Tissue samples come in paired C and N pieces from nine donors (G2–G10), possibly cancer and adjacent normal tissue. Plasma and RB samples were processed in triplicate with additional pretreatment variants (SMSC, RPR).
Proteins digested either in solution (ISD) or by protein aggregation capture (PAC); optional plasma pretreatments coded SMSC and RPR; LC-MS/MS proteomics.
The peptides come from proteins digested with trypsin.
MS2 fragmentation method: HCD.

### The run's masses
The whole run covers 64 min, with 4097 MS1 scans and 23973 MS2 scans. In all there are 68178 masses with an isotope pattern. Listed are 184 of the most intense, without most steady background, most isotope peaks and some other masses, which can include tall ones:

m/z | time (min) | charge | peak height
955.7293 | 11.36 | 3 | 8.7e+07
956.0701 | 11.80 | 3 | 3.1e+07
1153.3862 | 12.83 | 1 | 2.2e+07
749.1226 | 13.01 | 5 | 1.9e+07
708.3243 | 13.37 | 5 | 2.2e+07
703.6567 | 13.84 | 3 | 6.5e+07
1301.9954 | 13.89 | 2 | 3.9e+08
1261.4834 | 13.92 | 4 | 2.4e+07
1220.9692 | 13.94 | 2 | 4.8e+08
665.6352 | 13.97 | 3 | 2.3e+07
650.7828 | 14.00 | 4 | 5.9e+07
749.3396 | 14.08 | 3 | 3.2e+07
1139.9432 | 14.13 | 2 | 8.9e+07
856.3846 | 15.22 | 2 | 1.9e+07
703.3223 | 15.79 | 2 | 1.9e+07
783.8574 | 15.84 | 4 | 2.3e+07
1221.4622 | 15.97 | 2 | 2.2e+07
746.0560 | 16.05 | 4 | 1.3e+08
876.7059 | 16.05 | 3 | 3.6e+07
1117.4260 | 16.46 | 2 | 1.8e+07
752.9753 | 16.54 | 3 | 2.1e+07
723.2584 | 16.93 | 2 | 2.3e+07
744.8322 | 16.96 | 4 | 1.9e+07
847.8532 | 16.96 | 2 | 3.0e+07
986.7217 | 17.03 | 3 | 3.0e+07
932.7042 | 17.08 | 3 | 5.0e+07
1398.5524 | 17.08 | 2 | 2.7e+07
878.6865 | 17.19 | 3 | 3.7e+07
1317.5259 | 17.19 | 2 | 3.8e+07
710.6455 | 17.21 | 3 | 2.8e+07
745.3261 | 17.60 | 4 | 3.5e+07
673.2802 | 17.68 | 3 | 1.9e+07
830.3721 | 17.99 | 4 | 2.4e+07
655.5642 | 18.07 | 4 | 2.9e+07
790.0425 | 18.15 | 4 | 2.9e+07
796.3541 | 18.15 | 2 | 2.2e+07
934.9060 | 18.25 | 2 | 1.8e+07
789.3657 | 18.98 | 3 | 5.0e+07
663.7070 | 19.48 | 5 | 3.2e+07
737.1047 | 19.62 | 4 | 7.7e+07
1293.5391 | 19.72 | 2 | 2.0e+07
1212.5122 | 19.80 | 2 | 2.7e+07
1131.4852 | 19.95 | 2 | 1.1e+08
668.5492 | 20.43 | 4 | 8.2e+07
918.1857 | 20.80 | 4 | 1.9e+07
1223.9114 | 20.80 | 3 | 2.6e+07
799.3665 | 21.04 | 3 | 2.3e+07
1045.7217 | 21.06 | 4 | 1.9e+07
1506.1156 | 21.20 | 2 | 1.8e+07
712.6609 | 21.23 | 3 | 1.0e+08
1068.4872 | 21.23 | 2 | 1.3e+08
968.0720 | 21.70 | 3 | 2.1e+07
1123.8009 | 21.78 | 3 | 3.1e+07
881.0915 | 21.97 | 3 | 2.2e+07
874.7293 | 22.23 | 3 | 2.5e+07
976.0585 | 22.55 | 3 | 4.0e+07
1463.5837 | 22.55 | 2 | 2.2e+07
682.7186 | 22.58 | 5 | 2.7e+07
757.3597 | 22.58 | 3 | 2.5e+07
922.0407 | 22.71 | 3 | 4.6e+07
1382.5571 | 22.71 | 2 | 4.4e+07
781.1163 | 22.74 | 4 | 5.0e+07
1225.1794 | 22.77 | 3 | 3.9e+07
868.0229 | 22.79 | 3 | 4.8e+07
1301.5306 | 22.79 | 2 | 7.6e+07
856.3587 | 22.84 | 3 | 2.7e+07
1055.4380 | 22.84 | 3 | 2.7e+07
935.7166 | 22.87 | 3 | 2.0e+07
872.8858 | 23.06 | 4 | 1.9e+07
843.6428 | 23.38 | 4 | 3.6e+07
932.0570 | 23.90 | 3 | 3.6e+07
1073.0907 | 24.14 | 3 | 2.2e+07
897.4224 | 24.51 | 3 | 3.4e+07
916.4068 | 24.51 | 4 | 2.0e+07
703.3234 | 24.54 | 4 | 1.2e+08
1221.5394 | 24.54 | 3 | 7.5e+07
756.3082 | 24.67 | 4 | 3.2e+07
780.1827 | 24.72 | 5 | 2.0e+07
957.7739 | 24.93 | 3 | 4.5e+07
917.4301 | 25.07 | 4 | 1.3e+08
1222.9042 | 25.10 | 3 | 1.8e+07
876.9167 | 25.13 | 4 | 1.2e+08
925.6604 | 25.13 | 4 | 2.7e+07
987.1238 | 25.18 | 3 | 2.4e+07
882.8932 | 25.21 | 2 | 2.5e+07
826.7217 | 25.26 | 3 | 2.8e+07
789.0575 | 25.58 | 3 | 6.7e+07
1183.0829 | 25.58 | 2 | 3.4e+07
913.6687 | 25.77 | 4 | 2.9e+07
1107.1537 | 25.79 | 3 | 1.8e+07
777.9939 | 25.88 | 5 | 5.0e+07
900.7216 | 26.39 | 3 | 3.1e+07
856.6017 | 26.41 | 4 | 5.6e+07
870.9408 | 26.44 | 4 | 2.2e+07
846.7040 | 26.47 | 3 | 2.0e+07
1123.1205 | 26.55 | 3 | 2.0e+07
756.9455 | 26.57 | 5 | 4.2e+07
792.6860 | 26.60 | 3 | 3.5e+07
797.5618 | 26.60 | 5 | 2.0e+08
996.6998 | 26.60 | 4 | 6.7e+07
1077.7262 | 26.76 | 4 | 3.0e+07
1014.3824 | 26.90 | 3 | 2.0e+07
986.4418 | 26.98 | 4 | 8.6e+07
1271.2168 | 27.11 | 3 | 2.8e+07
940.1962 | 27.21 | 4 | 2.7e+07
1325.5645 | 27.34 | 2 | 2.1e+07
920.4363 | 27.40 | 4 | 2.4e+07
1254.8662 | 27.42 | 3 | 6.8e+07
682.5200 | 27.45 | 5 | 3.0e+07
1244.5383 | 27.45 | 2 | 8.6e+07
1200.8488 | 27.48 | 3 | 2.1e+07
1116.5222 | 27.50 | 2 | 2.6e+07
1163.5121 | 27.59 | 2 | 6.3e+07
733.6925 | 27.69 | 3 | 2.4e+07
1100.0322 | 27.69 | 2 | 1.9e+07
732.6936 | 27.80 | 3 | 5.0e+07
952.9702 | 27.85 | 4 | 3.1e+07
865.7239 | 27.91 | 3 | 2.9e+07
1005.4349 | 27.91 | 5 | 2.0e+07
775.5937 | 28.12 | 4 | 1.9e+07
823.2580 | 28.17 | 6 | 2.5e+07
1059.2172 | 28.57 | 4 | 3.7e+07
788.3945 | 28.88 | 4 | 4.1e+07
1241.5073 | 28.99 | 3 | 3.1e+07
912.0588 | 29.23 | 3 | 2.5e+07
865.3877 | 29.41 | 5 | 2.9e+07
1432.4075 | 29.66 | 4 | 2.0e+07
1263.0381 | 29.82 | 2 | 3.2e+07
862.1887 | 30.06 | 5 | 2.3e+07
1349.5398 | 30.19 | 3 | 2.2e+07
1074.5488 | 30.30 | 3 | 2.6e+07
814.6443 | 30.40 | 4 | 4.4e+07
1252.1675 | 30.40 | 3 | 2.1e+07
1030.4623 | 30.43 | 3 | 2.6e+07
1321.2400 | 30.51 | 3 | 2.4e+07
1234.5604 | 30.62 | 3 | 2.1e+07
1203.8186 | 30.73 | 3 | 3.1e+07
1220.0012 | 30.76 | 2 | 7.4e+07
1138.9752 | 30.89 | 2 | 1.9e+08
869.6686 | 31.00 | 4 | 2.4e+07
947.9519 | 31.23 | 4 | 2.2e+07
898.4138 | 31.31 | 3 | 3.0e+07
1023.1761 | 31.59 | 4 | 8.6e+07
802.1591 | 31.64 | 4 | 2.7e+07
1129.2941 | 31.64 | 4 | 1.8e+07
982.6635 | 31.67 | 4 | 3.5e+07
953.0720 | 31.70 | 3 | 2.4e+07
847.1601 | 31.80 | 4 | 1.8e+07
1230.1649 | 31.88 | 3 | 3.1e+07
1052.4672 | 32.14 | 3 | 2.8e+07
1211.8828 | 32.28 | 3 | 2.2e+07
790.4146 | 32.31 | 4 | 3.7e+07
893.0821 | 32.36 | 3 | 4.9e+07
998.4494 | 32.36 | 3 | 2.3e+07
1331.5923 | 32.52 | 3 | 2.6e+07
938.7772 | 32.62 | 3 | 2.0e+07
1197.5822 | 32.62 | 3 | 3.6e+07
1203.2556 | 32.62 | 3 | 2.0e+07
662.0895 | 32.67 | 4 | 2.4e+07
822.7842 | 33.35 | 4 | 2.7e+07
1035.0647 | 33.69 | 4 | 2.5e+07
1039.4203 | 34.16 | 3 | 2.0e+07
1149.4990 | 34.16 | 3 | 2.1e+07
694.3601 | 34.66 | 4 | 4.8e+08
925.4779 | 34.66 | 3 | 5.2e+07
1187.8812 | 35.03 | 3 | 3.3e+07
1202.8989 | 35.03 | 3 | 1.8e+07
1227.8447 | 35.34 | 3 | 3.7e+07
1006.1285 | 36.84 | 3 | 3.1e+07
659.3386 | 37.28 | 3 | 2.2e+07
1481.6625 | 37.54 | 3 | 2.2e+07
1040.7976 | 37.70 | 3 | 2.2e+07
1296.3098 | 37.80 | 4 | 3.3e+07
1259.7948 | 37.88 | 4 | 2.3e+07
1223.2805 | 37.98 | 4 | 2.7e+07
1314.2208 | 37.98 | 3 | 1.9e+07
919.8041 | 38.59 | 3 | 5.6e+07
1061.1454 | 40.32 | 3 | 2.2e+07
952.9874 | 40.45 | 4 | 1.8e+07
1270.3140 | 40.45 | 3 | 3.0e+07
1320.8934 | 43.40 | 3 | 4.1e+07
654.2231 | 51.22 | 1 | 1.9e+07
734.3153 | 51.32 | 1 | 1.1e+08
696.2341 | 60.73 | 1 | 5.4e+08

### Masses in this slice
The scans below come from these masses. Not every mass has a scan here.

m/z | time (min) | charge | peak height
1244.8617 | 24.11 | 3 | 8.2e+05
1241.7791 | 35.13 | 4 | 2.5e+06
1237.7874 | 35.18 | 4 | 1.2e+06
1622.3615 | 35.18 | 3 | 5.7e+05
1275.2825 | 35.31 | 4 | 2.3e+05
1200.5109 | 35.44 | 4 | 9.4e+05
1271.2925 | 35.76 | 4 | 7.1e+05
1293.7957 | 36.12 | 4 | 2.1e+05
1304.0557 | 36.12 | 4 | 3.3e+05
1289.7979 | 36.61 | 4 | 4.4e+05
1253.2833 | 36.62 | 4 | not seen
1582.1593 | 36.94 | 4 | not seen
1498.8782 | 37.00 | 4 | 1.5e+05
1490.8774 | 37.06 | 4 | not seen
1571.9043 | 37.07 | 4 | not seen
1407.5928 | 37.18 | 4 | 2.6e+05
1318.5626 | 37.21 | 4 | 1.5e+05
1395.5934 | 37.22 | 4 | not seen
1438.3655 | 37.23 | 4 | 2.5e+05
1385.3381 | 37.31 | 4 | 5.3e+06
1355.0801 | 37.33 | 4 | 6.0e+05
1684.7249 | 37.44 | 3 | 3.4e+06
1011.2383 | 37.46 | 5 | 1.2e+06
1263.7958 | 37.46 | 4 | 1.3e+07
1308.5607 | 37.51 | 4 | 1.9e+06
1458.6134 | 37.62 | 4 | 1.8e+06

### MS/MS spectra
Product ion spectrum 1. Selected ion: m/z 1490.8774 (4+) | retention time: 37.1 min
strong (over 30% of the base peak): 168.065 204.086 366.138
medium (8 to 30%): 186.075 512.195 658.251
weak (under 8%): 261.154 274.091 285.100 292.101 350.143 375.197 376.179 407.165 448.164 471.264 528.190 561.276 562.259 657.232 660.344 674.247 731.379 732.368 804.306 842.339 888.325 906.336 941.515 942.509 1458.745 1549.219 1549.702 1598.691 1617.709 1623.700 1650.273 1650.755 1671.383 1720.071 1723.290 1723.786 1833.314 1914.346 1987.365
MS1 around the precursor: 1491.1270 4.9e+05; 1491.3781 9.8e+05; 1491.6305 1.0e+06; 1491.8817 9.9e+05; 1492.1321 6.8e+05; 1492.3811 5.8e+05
Interpreted peaks: none
Sequences that fit: no reliable match

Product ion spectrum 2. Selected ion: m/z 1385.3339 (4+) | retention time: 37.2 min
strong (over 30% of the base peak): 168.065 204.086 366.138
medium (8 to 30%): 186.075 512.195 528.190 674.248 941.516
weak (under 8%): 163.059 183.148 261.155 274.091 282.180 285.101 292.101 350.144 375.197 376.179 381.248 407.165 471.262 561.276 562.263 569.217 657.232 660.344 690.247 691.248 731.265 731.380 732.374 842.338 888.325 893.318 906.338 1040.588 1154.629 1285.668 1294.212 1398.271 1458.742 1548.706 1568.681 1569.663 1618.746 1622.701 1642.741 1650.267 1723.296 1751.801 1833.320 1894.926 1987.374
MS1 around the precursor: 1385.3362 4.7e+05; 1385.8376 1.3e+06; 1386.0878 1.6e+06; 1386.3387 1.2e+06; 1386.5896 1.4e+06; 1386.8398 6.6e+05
Interpreted peaks: 261.155 y3 +GGK | 375.197 y4 +N | 561.276 y5 +W | 660.344 y6 +V | 731.380 y7 +A | 941.516 y9 +PI | 471.262 y9++ | 1040.588 y10 +V | 1154.629 y11 +N | 1285.668 y12 +M | 285.101 b2 +M[+15.9949]H | 691.248 b5 +YDQ | 906.338 b7 +SQ | 842.338 b7-CH4SO | 888.325 b7-H2O | 168.065 ox HexNAc-2H2O | 186.075 ox HexNAc-H2O | 204.086 ox HexNAc | 366.138 ox HexHexNAc | 512.195 ox HexHexNAcFuc | 528.190 ox Hex2HexNAc | 1548.706 Y0++ | 1650.267 Y1++ | 1723.296 Y1+Fuc++ | 1751.801 Y2++ | 282.180 internal PIA | 381.248 internal VPIA
Sequences that fit:
1) M[+15.9949]HYDQSQPPYYNVTAMNVPIAVWNGGK plus an N-glycan near 2442 Da; its composition is open | high

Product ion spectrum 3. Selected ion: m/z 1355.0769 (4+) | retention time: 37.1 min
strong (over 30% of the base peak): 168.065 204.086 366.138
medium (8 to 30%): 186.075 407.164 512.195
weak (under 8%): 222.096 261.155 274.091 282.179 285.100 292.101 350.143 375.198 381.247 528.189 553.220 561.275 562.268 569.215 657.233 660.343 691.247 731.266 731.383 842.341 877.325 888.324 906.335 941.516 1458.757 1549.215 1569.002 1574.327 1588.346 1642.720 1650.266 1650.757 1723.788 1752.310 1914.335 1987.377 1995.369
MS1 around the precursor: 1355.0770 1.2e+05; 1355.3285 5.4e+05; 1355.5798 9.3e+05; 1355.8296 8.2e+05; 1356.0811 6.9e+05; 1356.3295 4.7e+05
Interpreted peaks: none
Sequences that fit: unknown

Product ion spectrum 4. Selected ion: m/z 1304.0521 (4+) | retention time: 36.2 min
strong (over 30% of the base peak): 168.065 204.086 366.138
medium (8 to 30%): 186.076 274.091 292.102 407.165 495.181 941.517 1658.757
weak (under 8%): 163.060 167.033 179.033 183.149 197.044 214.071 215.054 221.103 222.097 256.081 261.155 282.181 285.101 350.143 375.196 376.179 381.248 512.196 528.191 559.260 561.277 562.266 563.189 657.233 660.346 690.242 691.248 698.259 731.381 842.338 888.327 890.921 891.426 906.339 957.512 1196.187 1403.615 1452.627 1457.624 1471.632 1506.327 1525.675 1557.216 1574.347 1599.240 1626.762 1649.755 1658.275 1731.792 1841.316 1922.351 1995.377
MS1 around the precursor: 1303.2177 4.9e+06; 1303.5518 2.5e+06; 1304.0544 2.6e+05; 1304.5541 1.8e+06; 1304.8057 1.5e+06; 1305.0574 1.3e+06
Interpreted peaks: none
Sequences that fit: not identified

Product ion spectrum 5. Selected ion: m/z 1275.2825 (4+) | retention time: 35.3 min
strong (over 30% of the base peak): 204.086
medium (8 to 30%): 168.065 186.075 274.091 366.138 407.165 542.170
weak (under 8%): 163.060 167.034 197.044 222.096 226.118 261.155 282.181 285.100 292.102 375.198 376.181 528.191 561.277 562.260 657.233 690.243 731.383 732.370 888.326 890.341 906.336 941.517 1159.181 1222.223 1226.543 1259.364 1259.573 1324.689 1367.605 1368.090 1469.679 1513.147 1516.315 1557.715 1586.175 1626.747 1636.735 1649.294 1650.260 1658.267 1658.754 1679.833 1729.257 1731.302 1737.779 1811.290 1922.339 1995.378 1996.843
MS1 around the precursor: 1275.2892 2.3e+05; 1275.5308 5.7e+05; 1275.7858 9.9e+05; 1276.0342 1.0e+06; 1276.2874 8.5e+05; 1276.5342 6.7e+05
Interpreted peaks: 261.155 y3 +GGK | 375.198 y4 +N | 561.277 y5 +W | 731.383 y7 +AV | 941.517 y9 +PI | 285.100 b2 +M[+15.9949]H | 906.336 b7 | 888.326 b7-H2O | 1259.573 b22-H2O++ | 168.065 ox HexNAc-2H2O | 186.075 ox HexNAc-H2O | 204.086 ox HexNAc | 274.091 ox NeuAc-H2O | 292.102 ox NeuAc | 366.138 ox HexHexNAc | 528.191 ox Hex2HexNAc | 657.233 ox HexHexNAcNeuAc | 1222.223 Y3+++ | 1650.260 Y1++ | 226.118 internal QP | 282.181 internal PIA
Sequences that fit:
1) M[+15.9949]HYDQSQPPYYN[+2001.6931]VTAMNVPIAVWNGGK | high

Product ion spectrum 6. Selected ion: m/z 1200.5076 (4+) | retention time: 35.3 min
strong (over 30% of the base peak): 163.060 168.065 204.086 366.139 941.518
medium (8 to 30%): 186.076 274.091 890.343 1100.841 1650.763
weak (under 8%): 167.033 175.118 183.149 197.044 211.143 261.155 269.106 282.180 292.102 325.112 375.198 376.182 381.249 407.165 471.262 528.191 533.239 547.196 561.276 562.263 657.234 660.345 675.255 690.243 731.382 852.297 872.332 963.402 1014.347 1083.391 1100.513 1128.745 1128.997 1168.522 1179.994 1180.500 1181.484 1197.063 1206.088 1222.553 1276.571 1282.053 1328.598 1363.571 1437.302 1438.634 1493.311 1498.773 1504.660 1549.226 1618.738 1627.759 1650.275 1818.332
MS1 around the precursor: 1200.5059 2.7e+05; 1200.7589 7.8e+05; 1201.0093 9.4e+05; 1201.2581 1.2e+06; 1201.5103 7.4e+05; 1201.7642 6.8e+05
Interpreted peaks: none
Sequences that fit: no confident match

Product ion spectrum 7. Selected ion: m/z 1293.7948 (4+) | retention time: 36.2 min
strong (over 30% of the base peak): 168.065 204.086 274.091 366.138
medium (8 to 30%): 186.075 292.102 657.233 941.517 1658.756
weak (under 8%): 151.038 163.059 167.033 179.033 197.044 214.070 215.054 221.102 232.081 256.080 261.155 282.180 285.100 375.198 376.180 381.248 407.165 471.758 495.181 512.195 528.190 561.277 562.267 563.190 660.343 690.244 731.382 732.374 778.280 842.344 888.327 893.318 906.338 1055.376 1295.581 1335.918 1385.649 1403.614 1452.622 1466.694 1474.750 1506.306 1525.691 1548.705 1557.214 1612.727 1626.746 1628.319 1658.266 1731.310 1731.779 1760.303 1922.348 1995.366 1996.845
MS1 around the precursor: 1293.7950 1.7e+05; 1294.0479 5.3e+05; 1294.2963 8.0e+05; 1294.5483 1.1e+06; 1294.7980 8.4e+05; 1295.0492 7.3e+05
Interpreted peaks: none
Sequences that fit: unassigned

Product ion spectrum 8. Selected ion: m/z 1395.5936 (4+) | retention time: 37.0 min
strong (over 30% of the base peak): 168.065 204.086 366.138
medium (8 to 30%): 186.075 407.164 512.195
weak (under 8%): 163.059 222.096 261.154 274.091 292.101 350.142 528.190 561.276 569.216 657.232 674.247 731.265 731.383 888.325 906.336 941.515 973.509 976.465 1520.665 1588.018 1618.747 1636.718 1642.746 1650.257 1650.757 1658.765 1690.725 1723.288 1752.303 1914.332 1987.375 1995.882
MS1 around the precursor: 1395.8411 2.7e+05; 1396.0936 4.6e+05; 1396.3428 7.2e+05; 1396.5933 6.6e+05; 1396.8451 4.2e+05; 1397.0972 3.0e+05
Interpreted peaks: none
Sequences that fit: none found

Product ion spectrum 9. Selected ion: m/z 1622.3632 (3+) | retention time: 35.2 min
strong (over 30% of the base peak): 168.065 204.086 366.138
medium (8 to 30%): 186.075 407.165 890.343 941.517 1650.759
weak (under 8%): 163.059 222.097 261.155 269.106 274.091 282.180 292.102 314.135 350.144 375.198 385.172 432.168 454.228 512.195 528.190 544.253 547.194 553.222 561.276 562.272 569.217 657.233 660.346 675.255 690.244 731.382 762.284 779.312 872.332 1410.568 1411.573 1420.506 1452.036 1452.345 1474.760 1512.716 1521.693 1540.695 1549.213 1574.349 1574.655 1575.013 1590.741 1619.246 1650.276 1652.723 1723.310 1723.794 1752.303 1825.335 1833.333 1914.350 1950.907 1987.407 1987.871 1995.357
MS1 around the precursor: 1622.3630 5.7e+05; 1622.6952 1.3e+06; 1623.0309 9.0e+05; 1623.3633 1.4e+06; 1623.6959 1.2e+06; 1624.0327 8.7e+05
Interpreted peaks: none
Sequences that fit: no confident match

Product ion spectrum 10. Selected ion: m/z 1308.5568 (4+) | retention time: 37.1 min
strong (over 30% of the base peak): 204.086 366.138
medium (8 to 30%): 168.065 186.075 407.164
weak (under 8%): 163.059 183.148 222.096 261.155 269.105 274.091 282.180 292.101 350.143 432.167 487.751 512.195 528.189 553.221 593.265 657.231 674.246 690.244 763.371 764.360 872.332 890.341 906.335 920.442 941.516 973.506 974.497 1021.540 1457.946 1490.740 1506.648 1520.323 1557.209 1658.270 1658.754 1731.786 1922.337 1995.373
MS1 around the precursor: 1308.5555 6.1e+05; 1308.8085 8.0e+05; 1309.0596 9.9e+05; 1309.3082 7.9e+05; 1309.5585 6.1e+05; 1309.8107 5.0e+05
Interpreted peaks: none
Sequences that fit: unassigned

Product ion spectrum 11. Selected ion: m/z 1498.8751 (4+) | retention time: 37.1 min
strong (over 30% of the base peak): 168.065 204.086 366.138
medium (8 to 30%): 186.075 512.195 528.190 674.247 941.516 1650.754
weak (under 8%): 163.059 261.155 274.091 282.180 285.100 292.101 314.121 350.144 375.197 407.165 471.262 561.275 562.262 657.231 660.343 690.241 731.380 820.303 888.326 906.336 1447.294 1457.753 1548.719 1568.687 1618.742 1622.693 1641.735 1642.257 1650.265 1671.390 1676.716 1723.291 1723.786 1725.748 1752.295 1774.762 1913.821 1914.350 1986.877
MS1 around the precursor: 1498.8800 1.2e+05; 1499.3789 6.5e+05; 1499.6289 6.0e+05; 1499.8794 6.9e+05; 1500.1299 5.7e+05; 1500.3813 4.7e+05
Interpreted peaks: 261.155 y3 +GGK | 375.197 y4 +N | 561.275 y5 +W | 660.343 y6 +V | 731.380 y7 +A | 941.516 y9 +PI | 471.262 y9++ | 1457.753 y14 | 285.100 b2 +M[+15.9949]H | 906.336 b7 | 888.326 b7-H2O | 1676.716 b14-CH4SO | 168.065 ox HexNAc-2H2O | 186.075 ox HexNAc-H2O | 204.086 ox HexNAc | 274.091 ox NeuAc-H2O | 292.101 ox NeuAc | 366.138 ox HexHexNAc | 512.195 ox HexHexNAcFuc | 528.190 ox Hex2HexNAc | 657.231 ox HexHexNAcNeuAc | 1548.719 Y0++ | 1650.265 Y1++ | 1723.291 Y1+Fuc++ | 282.180 internal PIA | 1650.754 Y1++ isotope | 1723.786 Y1+Fuc++ isotope
Sequences that fit:
1) M[+15.9949]HYDQSQPPYYNVTAMNVPIAVWNGGK with an N-glycan of about 2895 Da, composition not settled, taking the precursor as the M+1 isotope peak | high

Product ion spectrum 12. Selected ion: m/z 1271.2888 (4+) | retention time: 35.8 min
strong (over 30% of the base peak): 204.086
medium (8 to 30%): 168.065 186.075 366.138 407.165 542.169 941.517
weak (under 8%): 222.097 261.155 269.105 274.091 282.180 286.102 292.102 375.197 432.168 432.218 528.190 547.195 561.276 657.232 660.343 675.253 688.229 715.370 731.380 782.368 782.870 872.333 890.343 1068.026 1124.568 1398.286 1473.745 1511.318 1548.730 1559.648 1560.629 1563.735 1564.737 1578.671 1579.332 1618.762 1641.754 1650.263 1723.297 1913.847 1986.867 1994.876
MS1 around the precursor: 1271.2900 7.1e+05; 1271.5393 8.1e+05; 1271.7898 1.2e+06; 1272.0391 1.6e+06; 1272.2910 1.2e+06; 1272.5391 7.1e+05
Interpreted peaks: 261.155 y3 +GGK | 375.197 y4 +N | 561.276 y5 +W | 660.343 y6 +V | 731.380 y7 +A | 941.517 y9 +PI | 1473.745 y14 | 269.105 b2 +MH | 432.168 b3 +Y | 547.195 b4 +D | 675.253 b5 +Q | 890.343 b7 +SQ | 872.333 b7-H2O | 168.065 ox HexNAc-2H2O | 186.075 ox HexNAc-H2O | 204.086 ox HexNAc | 274.091 ox NeuAc-H2O | 292.102 ox NeuAc | 366.138 ox HexHexNAc | 528.190 ox Hex2HexNAc | 657.232 ox HexHexNAcNeuAc | 1650.263 Y1++ | 1723.297 Y1+Fuc++ | 1913.847 Y4++ | 1994.876 Y5++ | 282.180 internal PIA
Sequences that fit:
1) MHYDQSQPPYYN[+1985.6982]VTAM[+15.9949]NVPIAVWNGGK | high

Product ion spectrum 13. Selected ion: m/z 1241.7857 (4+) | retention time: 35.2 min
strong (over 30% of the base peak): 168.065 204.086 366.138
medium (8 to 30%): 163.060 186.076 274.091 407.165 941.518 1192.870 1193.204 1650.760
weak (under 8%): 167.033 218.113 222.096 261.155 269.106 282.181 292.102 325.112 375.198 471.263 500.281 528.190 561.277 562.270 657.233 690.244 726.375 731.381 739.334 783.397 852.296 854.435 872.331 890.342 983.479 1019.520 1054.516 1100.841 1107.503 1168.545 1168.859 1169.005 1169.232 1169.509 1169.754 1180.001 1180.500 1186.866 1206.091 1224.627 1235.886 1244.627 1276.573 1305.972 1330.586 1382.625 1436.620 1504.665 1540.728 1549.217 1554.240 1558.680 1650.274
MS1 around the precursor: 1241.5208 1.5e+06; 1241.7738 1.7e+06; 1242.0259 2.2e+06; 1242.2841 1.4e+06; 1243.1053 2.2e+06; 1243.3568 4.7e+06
Interpreted peaks: none
Sequences that fit: no confident match

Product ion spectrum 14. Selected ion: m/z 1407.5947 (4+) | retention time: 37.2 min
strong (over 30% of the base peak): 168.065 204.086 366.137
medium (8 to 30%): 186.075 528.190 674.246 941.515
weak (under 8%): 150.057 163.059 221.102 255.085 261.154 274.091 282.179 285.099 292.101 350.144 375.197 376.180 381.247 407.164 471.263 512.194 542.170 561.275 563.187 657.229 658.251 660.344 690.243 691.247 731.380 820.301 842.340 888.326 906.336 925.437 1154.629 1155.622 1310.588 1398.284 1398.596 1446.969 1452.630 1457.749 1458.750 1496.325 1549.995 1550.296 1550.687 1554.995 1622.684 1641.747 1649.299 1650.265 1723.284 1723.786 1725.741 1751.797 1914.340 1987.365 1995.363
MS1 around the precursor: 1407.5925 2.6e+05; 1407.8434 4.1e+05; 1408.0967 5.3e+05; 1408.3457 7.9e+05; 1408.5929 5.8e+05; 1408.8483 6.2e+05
Interpreted peaks: 261.154 y3 +GGK | 375.197 y4 +N | 561.275 y5 +W | 660.344 y6 +V | 731.380 y7 +A | 941.515 y9 +PI | 471.263 y9++ | 1154.629 y11 +NV | 1457.749 y14 +TAM | 285.099 b2 +M[+15.9949]H | 563.187 b4 +YD | 691.247 b5 +Q | 906.336 b7 +SQ | 221.102 b2-CH4SO | 842.340 b7-CH4SO | 888.326 b7-H2O | 168.065 ox HexNAc-2H2O | 186.075 ox HexNAc-H2O | 204.086 ox HexNAc | 274.091 ox NeuAc-H2O | 292.101 ox NeuAc | 366.137 ox HexHexNAc | 512.194 ox HexHexNAcFuc | 528.190 ox Hex2HexNAc | 657.229 ox HexHexNAcNeuAc | 1650.265 Y1++ | 1723.284 Y1+Fuc++ | 1751.797 Y2++ | 282.179 internal PIA | 381.247 internal VPIA | 1458.750 y14 isotope
Sequences that fit:
1) M[+15.9949]HYDQSQPPYYNVTAMNVPIAVWNGGK plus an N-glycan near 2530 Da; its composition is open, taking the precursor as the M+1 isotope peak | high

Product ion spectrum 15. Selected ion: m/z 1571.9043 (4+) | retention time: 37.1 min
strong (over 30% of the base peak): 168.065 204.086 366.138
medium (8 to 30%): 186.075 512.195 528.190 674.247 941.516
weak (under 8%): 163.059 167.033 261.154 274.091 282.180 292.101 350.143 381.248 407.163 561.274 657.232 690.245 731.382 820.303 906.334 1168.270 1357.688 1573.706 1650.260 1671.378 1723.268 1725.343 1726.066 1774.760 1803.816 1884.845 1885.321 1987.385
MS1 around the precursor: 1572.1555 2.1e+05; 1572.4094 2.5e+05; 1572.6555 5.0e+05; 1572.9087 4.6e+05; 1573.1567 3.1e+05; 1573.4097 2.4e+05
Interpreted peaks: none
Sequences that fit: unknown

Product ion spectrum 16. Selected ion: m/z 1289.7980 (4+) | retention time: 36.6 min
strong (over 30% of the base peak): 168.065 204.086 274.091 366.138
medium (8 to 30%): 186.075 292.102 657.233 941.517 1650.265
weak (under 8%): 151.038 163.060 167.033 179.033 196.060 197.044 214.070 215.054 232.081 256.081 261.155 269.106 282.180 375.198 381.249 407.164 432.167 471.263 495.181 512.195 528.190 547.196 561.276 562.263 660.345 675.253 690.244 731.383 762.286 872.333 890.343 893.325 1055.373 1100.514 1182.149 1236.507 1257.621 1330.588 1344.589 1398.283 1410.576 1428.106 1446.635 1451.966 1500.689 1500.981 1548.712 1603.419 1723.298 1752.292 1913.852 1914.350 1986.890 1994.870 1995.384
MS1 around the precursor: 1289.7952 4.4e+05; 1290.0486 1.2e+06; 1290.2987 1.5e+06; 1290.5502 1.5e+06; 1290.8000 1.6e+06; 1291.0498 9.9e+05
Interpreted peaks: 261.155 y3 +GGK | 375.198 y4 +N | 561.276 y5 +W | 660.345 y6 +V | 731.383 y7 +A | 941.517 y9 +PI | 471.263 y9++ | 269.106 b2 +MH | 432.167 b3 +Y | 547.196 b4 +D | 675.253 b5 +Q | 762.286 b6 +S | 890.343 b7 +Q | 1410.576 b11 | 872.333 b7-H2O | 168.065 ox HexNAc-2H2O | 186.075 ox HexNAc-H2O | 204.086 ox HexNAc | 274.091 ox NeuAc-H2O | 292.102 ox NeuAc | 366.138 ox HexHexNAc | 512.195 ox HexHexNAcFuc | 528.190 ox Hex2HexNAc | 657.233 ox HexHexNAcNeuAc | 1100.514 Y1+++ | 1548.712 Y0++ | 1650.265 Y1++ | 1723.298 Y1+Fuc++ | 1913.852 Y4++ | 1994.870 Y5++ | 282.180 internal PIA | 381.249 internal VPIA | 1914.350 Y4++ isotope | 1995.384 Y5++ isotope
Sequences that fit:
1) MHYDQSQPPYYN[+2059.7349]VTAM[+15.9949]NVPIAVWNGGK | high

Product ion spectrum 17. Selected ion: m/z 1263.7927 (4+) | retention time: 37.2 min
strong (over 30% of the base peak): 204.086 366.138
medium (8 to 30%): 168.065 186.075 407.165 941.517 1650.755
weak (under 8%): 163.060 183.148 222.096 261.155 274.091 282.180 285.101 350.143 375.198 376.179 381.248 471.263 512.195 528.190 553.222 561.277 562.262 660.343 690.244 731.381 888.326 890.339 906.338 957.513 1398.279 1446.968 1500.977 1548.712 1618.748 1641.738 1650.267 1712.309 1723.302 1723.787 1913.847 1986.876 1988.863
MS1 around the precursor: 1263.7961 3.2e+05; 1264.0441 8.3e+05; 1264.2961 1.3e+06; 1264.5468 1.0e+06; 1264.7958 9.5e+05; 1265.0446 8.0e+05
Interpreted peaks: 261.155 y3 +GGK | 375.198 y4 +N | 561.277 y5 +W | 660.343 y6 +V | 731.381 y7 +A | 941.517 y9 +PI | 471.263 y9++ | 285.101 b2 +M[+15.9949]H | 906.338 b7 | 888.326 b7-H2O | 168.065 ox HexNAc-2H2O | 186.075 ox HexNAc-H2O | 204.086 ox HexNAc | 366.138 ox HexHexNAc | 512.195 ox HexHexNAcFuc | 528.190 ox Hex2HexNAc | 1548.712 Y0++ | 1650.267 Y1++ | 1913.847 Y4++ | 282.180 internal PIA | 381.248 internal VPIA | 1650.755 Y1++ isotope
Sequences that fit:
1) M[+15.9949]HYDQSQPPYYNVTAMNVPIAVWNGGK plus an N-glycan near 1956 Da; its composition is open | high

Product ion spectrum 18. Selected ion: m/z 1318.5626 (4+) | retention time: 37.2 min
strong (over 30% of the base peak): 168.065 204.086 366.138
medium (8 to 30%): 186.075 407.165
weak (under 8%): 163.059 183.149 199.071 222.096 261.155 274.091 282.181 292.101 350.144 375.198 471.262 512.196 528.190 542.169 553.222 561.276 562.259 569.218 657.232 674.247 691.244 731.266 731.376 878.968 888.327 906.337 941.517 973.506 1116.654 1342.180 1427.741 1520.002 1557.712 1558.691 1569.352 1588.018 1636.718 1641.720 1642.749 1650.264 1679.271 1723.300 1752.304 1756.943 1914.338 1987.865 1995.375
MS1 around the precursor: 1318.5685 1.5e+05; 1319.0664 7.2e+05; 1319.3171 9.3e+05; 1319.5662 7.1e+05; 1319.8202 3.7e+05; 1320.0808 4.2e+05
Interpreted peaks: none
Sequences that fit: none found

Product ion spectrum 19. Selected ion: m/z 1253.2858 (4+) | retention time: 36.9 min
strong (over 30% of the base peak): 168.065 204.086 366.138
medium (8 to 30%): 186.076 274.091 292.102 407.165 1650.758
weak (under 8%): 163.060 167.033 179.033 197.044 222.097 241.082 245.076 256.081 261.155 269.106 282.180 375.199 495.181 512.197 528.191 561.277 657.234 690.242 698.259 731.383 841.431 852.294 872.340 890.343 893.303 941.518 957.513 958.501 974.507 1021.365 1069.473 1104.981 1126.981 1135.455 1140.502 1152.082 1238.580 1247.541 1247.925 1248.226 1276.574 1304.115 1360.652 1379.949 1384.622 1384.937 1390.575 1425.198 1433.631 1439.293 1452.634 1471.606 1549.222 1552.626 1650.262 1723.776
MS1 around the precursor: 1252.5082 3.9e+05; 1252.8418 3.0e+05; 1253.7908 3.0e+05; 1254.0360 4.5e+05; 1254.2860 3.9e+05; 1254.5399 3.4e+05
Interpreted peaks: none
Sequences that fit: unassigned

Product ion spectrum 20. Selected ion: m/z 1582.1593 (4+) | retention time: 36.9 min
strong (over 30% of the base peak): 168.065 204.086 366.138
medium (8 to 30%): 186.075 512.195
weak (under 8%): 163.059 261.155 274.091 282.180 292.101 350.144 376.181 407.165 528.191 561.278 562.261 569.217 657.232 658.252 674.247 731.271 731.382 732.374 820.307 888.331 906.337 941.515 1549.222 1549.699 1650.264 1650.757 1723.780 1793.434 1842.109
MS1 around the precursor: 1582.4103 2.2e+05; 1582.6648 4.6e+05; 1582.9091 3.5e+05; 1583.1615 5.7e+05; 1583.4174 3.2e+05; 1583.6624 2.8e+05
Interpreted peaks: none
Sequences that fit: unassigned

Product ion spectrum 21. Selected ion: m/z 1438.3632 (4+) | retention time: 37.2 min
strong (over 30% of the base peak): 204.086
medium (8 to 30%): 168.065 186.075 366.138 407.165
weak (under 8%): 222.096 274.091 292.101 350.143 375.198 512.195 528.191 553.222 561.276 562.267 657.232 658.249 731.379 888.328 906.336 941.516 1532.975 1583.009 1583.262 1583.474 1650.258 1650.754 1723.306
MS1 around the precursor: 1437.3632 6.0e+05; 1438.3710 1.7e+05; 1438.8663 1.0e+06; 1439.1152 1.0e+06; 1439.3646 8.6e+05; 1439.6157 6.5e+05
Interpreted peaks: none
Sequences that fit: unidentified

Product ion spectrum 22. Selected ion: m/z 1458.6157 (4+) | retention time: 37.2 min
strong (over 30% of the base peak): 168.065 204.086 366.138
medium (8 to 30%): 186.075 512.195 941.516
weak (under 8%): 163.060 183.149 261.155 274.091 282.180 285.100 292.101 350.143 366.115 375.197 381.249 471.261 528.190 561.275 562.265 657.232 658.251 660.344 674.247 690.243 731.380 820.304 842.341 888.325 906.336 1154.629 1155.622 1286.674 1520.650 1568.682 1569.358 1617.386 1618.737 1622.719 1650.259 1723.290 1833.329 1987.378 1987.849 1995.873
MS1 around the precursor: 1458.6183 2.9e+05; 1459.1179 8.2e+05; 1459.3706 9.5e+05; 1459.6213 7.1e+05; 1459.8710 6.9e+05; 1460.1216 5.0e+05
Interpreted peaks: 261.155 y3 +GGK | 375.197 y4 +N | 561.275 y5 +W | 660.344 y6 +V | 731.380 y7 +A | 941.516 y9 +PI | 471.261 y9++ | 1154.629 y11 +NV | 285.100 b2 +M[+15.9949]H | 906.336 b7 | 842.341 b7-CH4SO | 888.325 b7-H2O | 168.065 ox HexNAc-2H2O | 186.075 ox HexNAc-H2O | 204.086 ox HexNAc | 274.091 ox NeuAc-H2O | 292.101 ox NeuAc | 366.138 ox HexHexNAc | 512.195 ox HexHexNAcFuc | 528.190 ox Hex2HexNAc | 657.232 ox HexHexNAcNeuAc | 1650.259 Y1++ | 1723.290 Y1+Fuc++ | 282.180 internal PIA | 381.249 internal VPIA | 1155.622 y11 isotope
Sequences that fit:
1) M[+15.9949]HYDQSQPPYYNVTAMNVPIAVWNGGK with an N-glycan of about 2733 Da, composition not settled, taking the precursor as the M+2 isotope peak | high

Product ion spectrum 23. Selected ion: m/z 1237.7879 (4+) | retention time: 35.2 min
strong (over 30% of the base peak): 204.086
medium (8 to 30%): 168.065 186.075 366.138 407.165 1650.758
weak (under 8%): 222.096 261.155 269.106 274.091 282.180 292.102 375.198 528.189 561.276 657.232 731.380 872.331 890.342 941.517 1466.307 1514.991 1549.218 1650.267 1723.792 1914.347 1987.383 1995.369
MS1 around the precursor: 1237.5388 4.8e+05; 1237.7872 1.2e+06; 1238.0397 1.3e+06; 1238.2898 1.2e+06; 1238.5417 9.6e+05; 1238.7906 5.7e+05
Interpreted peaks: none
Sequences that fit: unknown

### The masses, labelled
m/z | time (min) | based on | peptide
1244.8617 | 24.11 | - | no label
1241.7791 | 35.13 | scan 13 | no label
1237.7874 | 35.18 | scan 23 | no label
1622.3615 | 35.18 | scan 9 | no label
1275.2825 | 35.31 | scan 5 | M[+15.9949]HYDQSQPPYYN[+2001.6931]VTAMNVPIAVWNGGK
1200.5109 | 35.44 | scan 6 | no label
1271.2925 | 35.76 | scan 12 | MHYDQSQPPYYN[+1985.6982]VTAM[+15.9949]NVPIAVWNGGK
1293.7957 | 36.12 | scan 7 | no label
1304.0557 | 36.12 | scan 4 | no label
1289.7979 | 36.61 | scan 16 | MHYDQSQPPYYN[+2059.7349]VTAM[+15.9949]NVPIAVWNGGK
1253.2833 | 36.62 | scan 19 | no label
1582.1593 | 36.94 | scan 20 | no label
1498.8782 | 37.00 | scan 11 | M[+15.9949]HYDQSQPPYYNVTAMNVPIAVWNGGK plus an N-glycan near 2895 Da; its composition is open, taking the precursor as the M+1 isotope peak
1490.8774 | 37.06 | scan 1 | no label
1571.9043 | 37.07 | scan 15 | no label
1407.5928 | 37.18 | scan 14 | M[+15.9949]HYDQSQPPYYNVTAMNVPIAVWNGGK, glycosylated (about 2530 Da of glycan, composition uncertain), taking the precursor as the M+1 isotope peak
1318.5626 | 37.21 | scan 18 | no label
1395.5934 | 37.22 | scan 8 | no label
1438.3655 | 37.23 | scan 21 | no label
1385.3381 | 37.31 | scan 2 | M[+15.9949]HYDQSQPPYYNVTAMNVPIAVWNGGK plus an N-glycan near 2442 Da; its composition is open
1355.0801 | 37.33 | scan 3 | no label
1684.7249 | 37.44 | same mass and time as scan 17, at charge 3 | M[+15.9949]HYDQSQPPYYNVTAMNVPIAVWNGGK, glycosylated (about 1956 Da of glycan, composition uncertain)
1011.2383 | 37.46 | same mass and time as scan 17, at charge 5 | M[+15.9949]HYDQSQPPYYNVTAMNVPIAVWNGGK plus an N-glycan near 1956 Da; its composition is open
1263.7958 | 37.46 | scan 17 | M[+15.9949]HYDQSQPPYYNVTAMNVPIAVWNGGK with an N-glycan of about 1956 Da, composition not settled
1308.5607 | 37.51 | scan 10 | no label
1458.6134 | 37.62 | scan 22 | M[+15.9949]HYDQSQPPYYNVTAMNVPIAVWNGGK plus an N-glycan near 2733 Da; its composition is open, taking the precursor as the M+2 isotope peak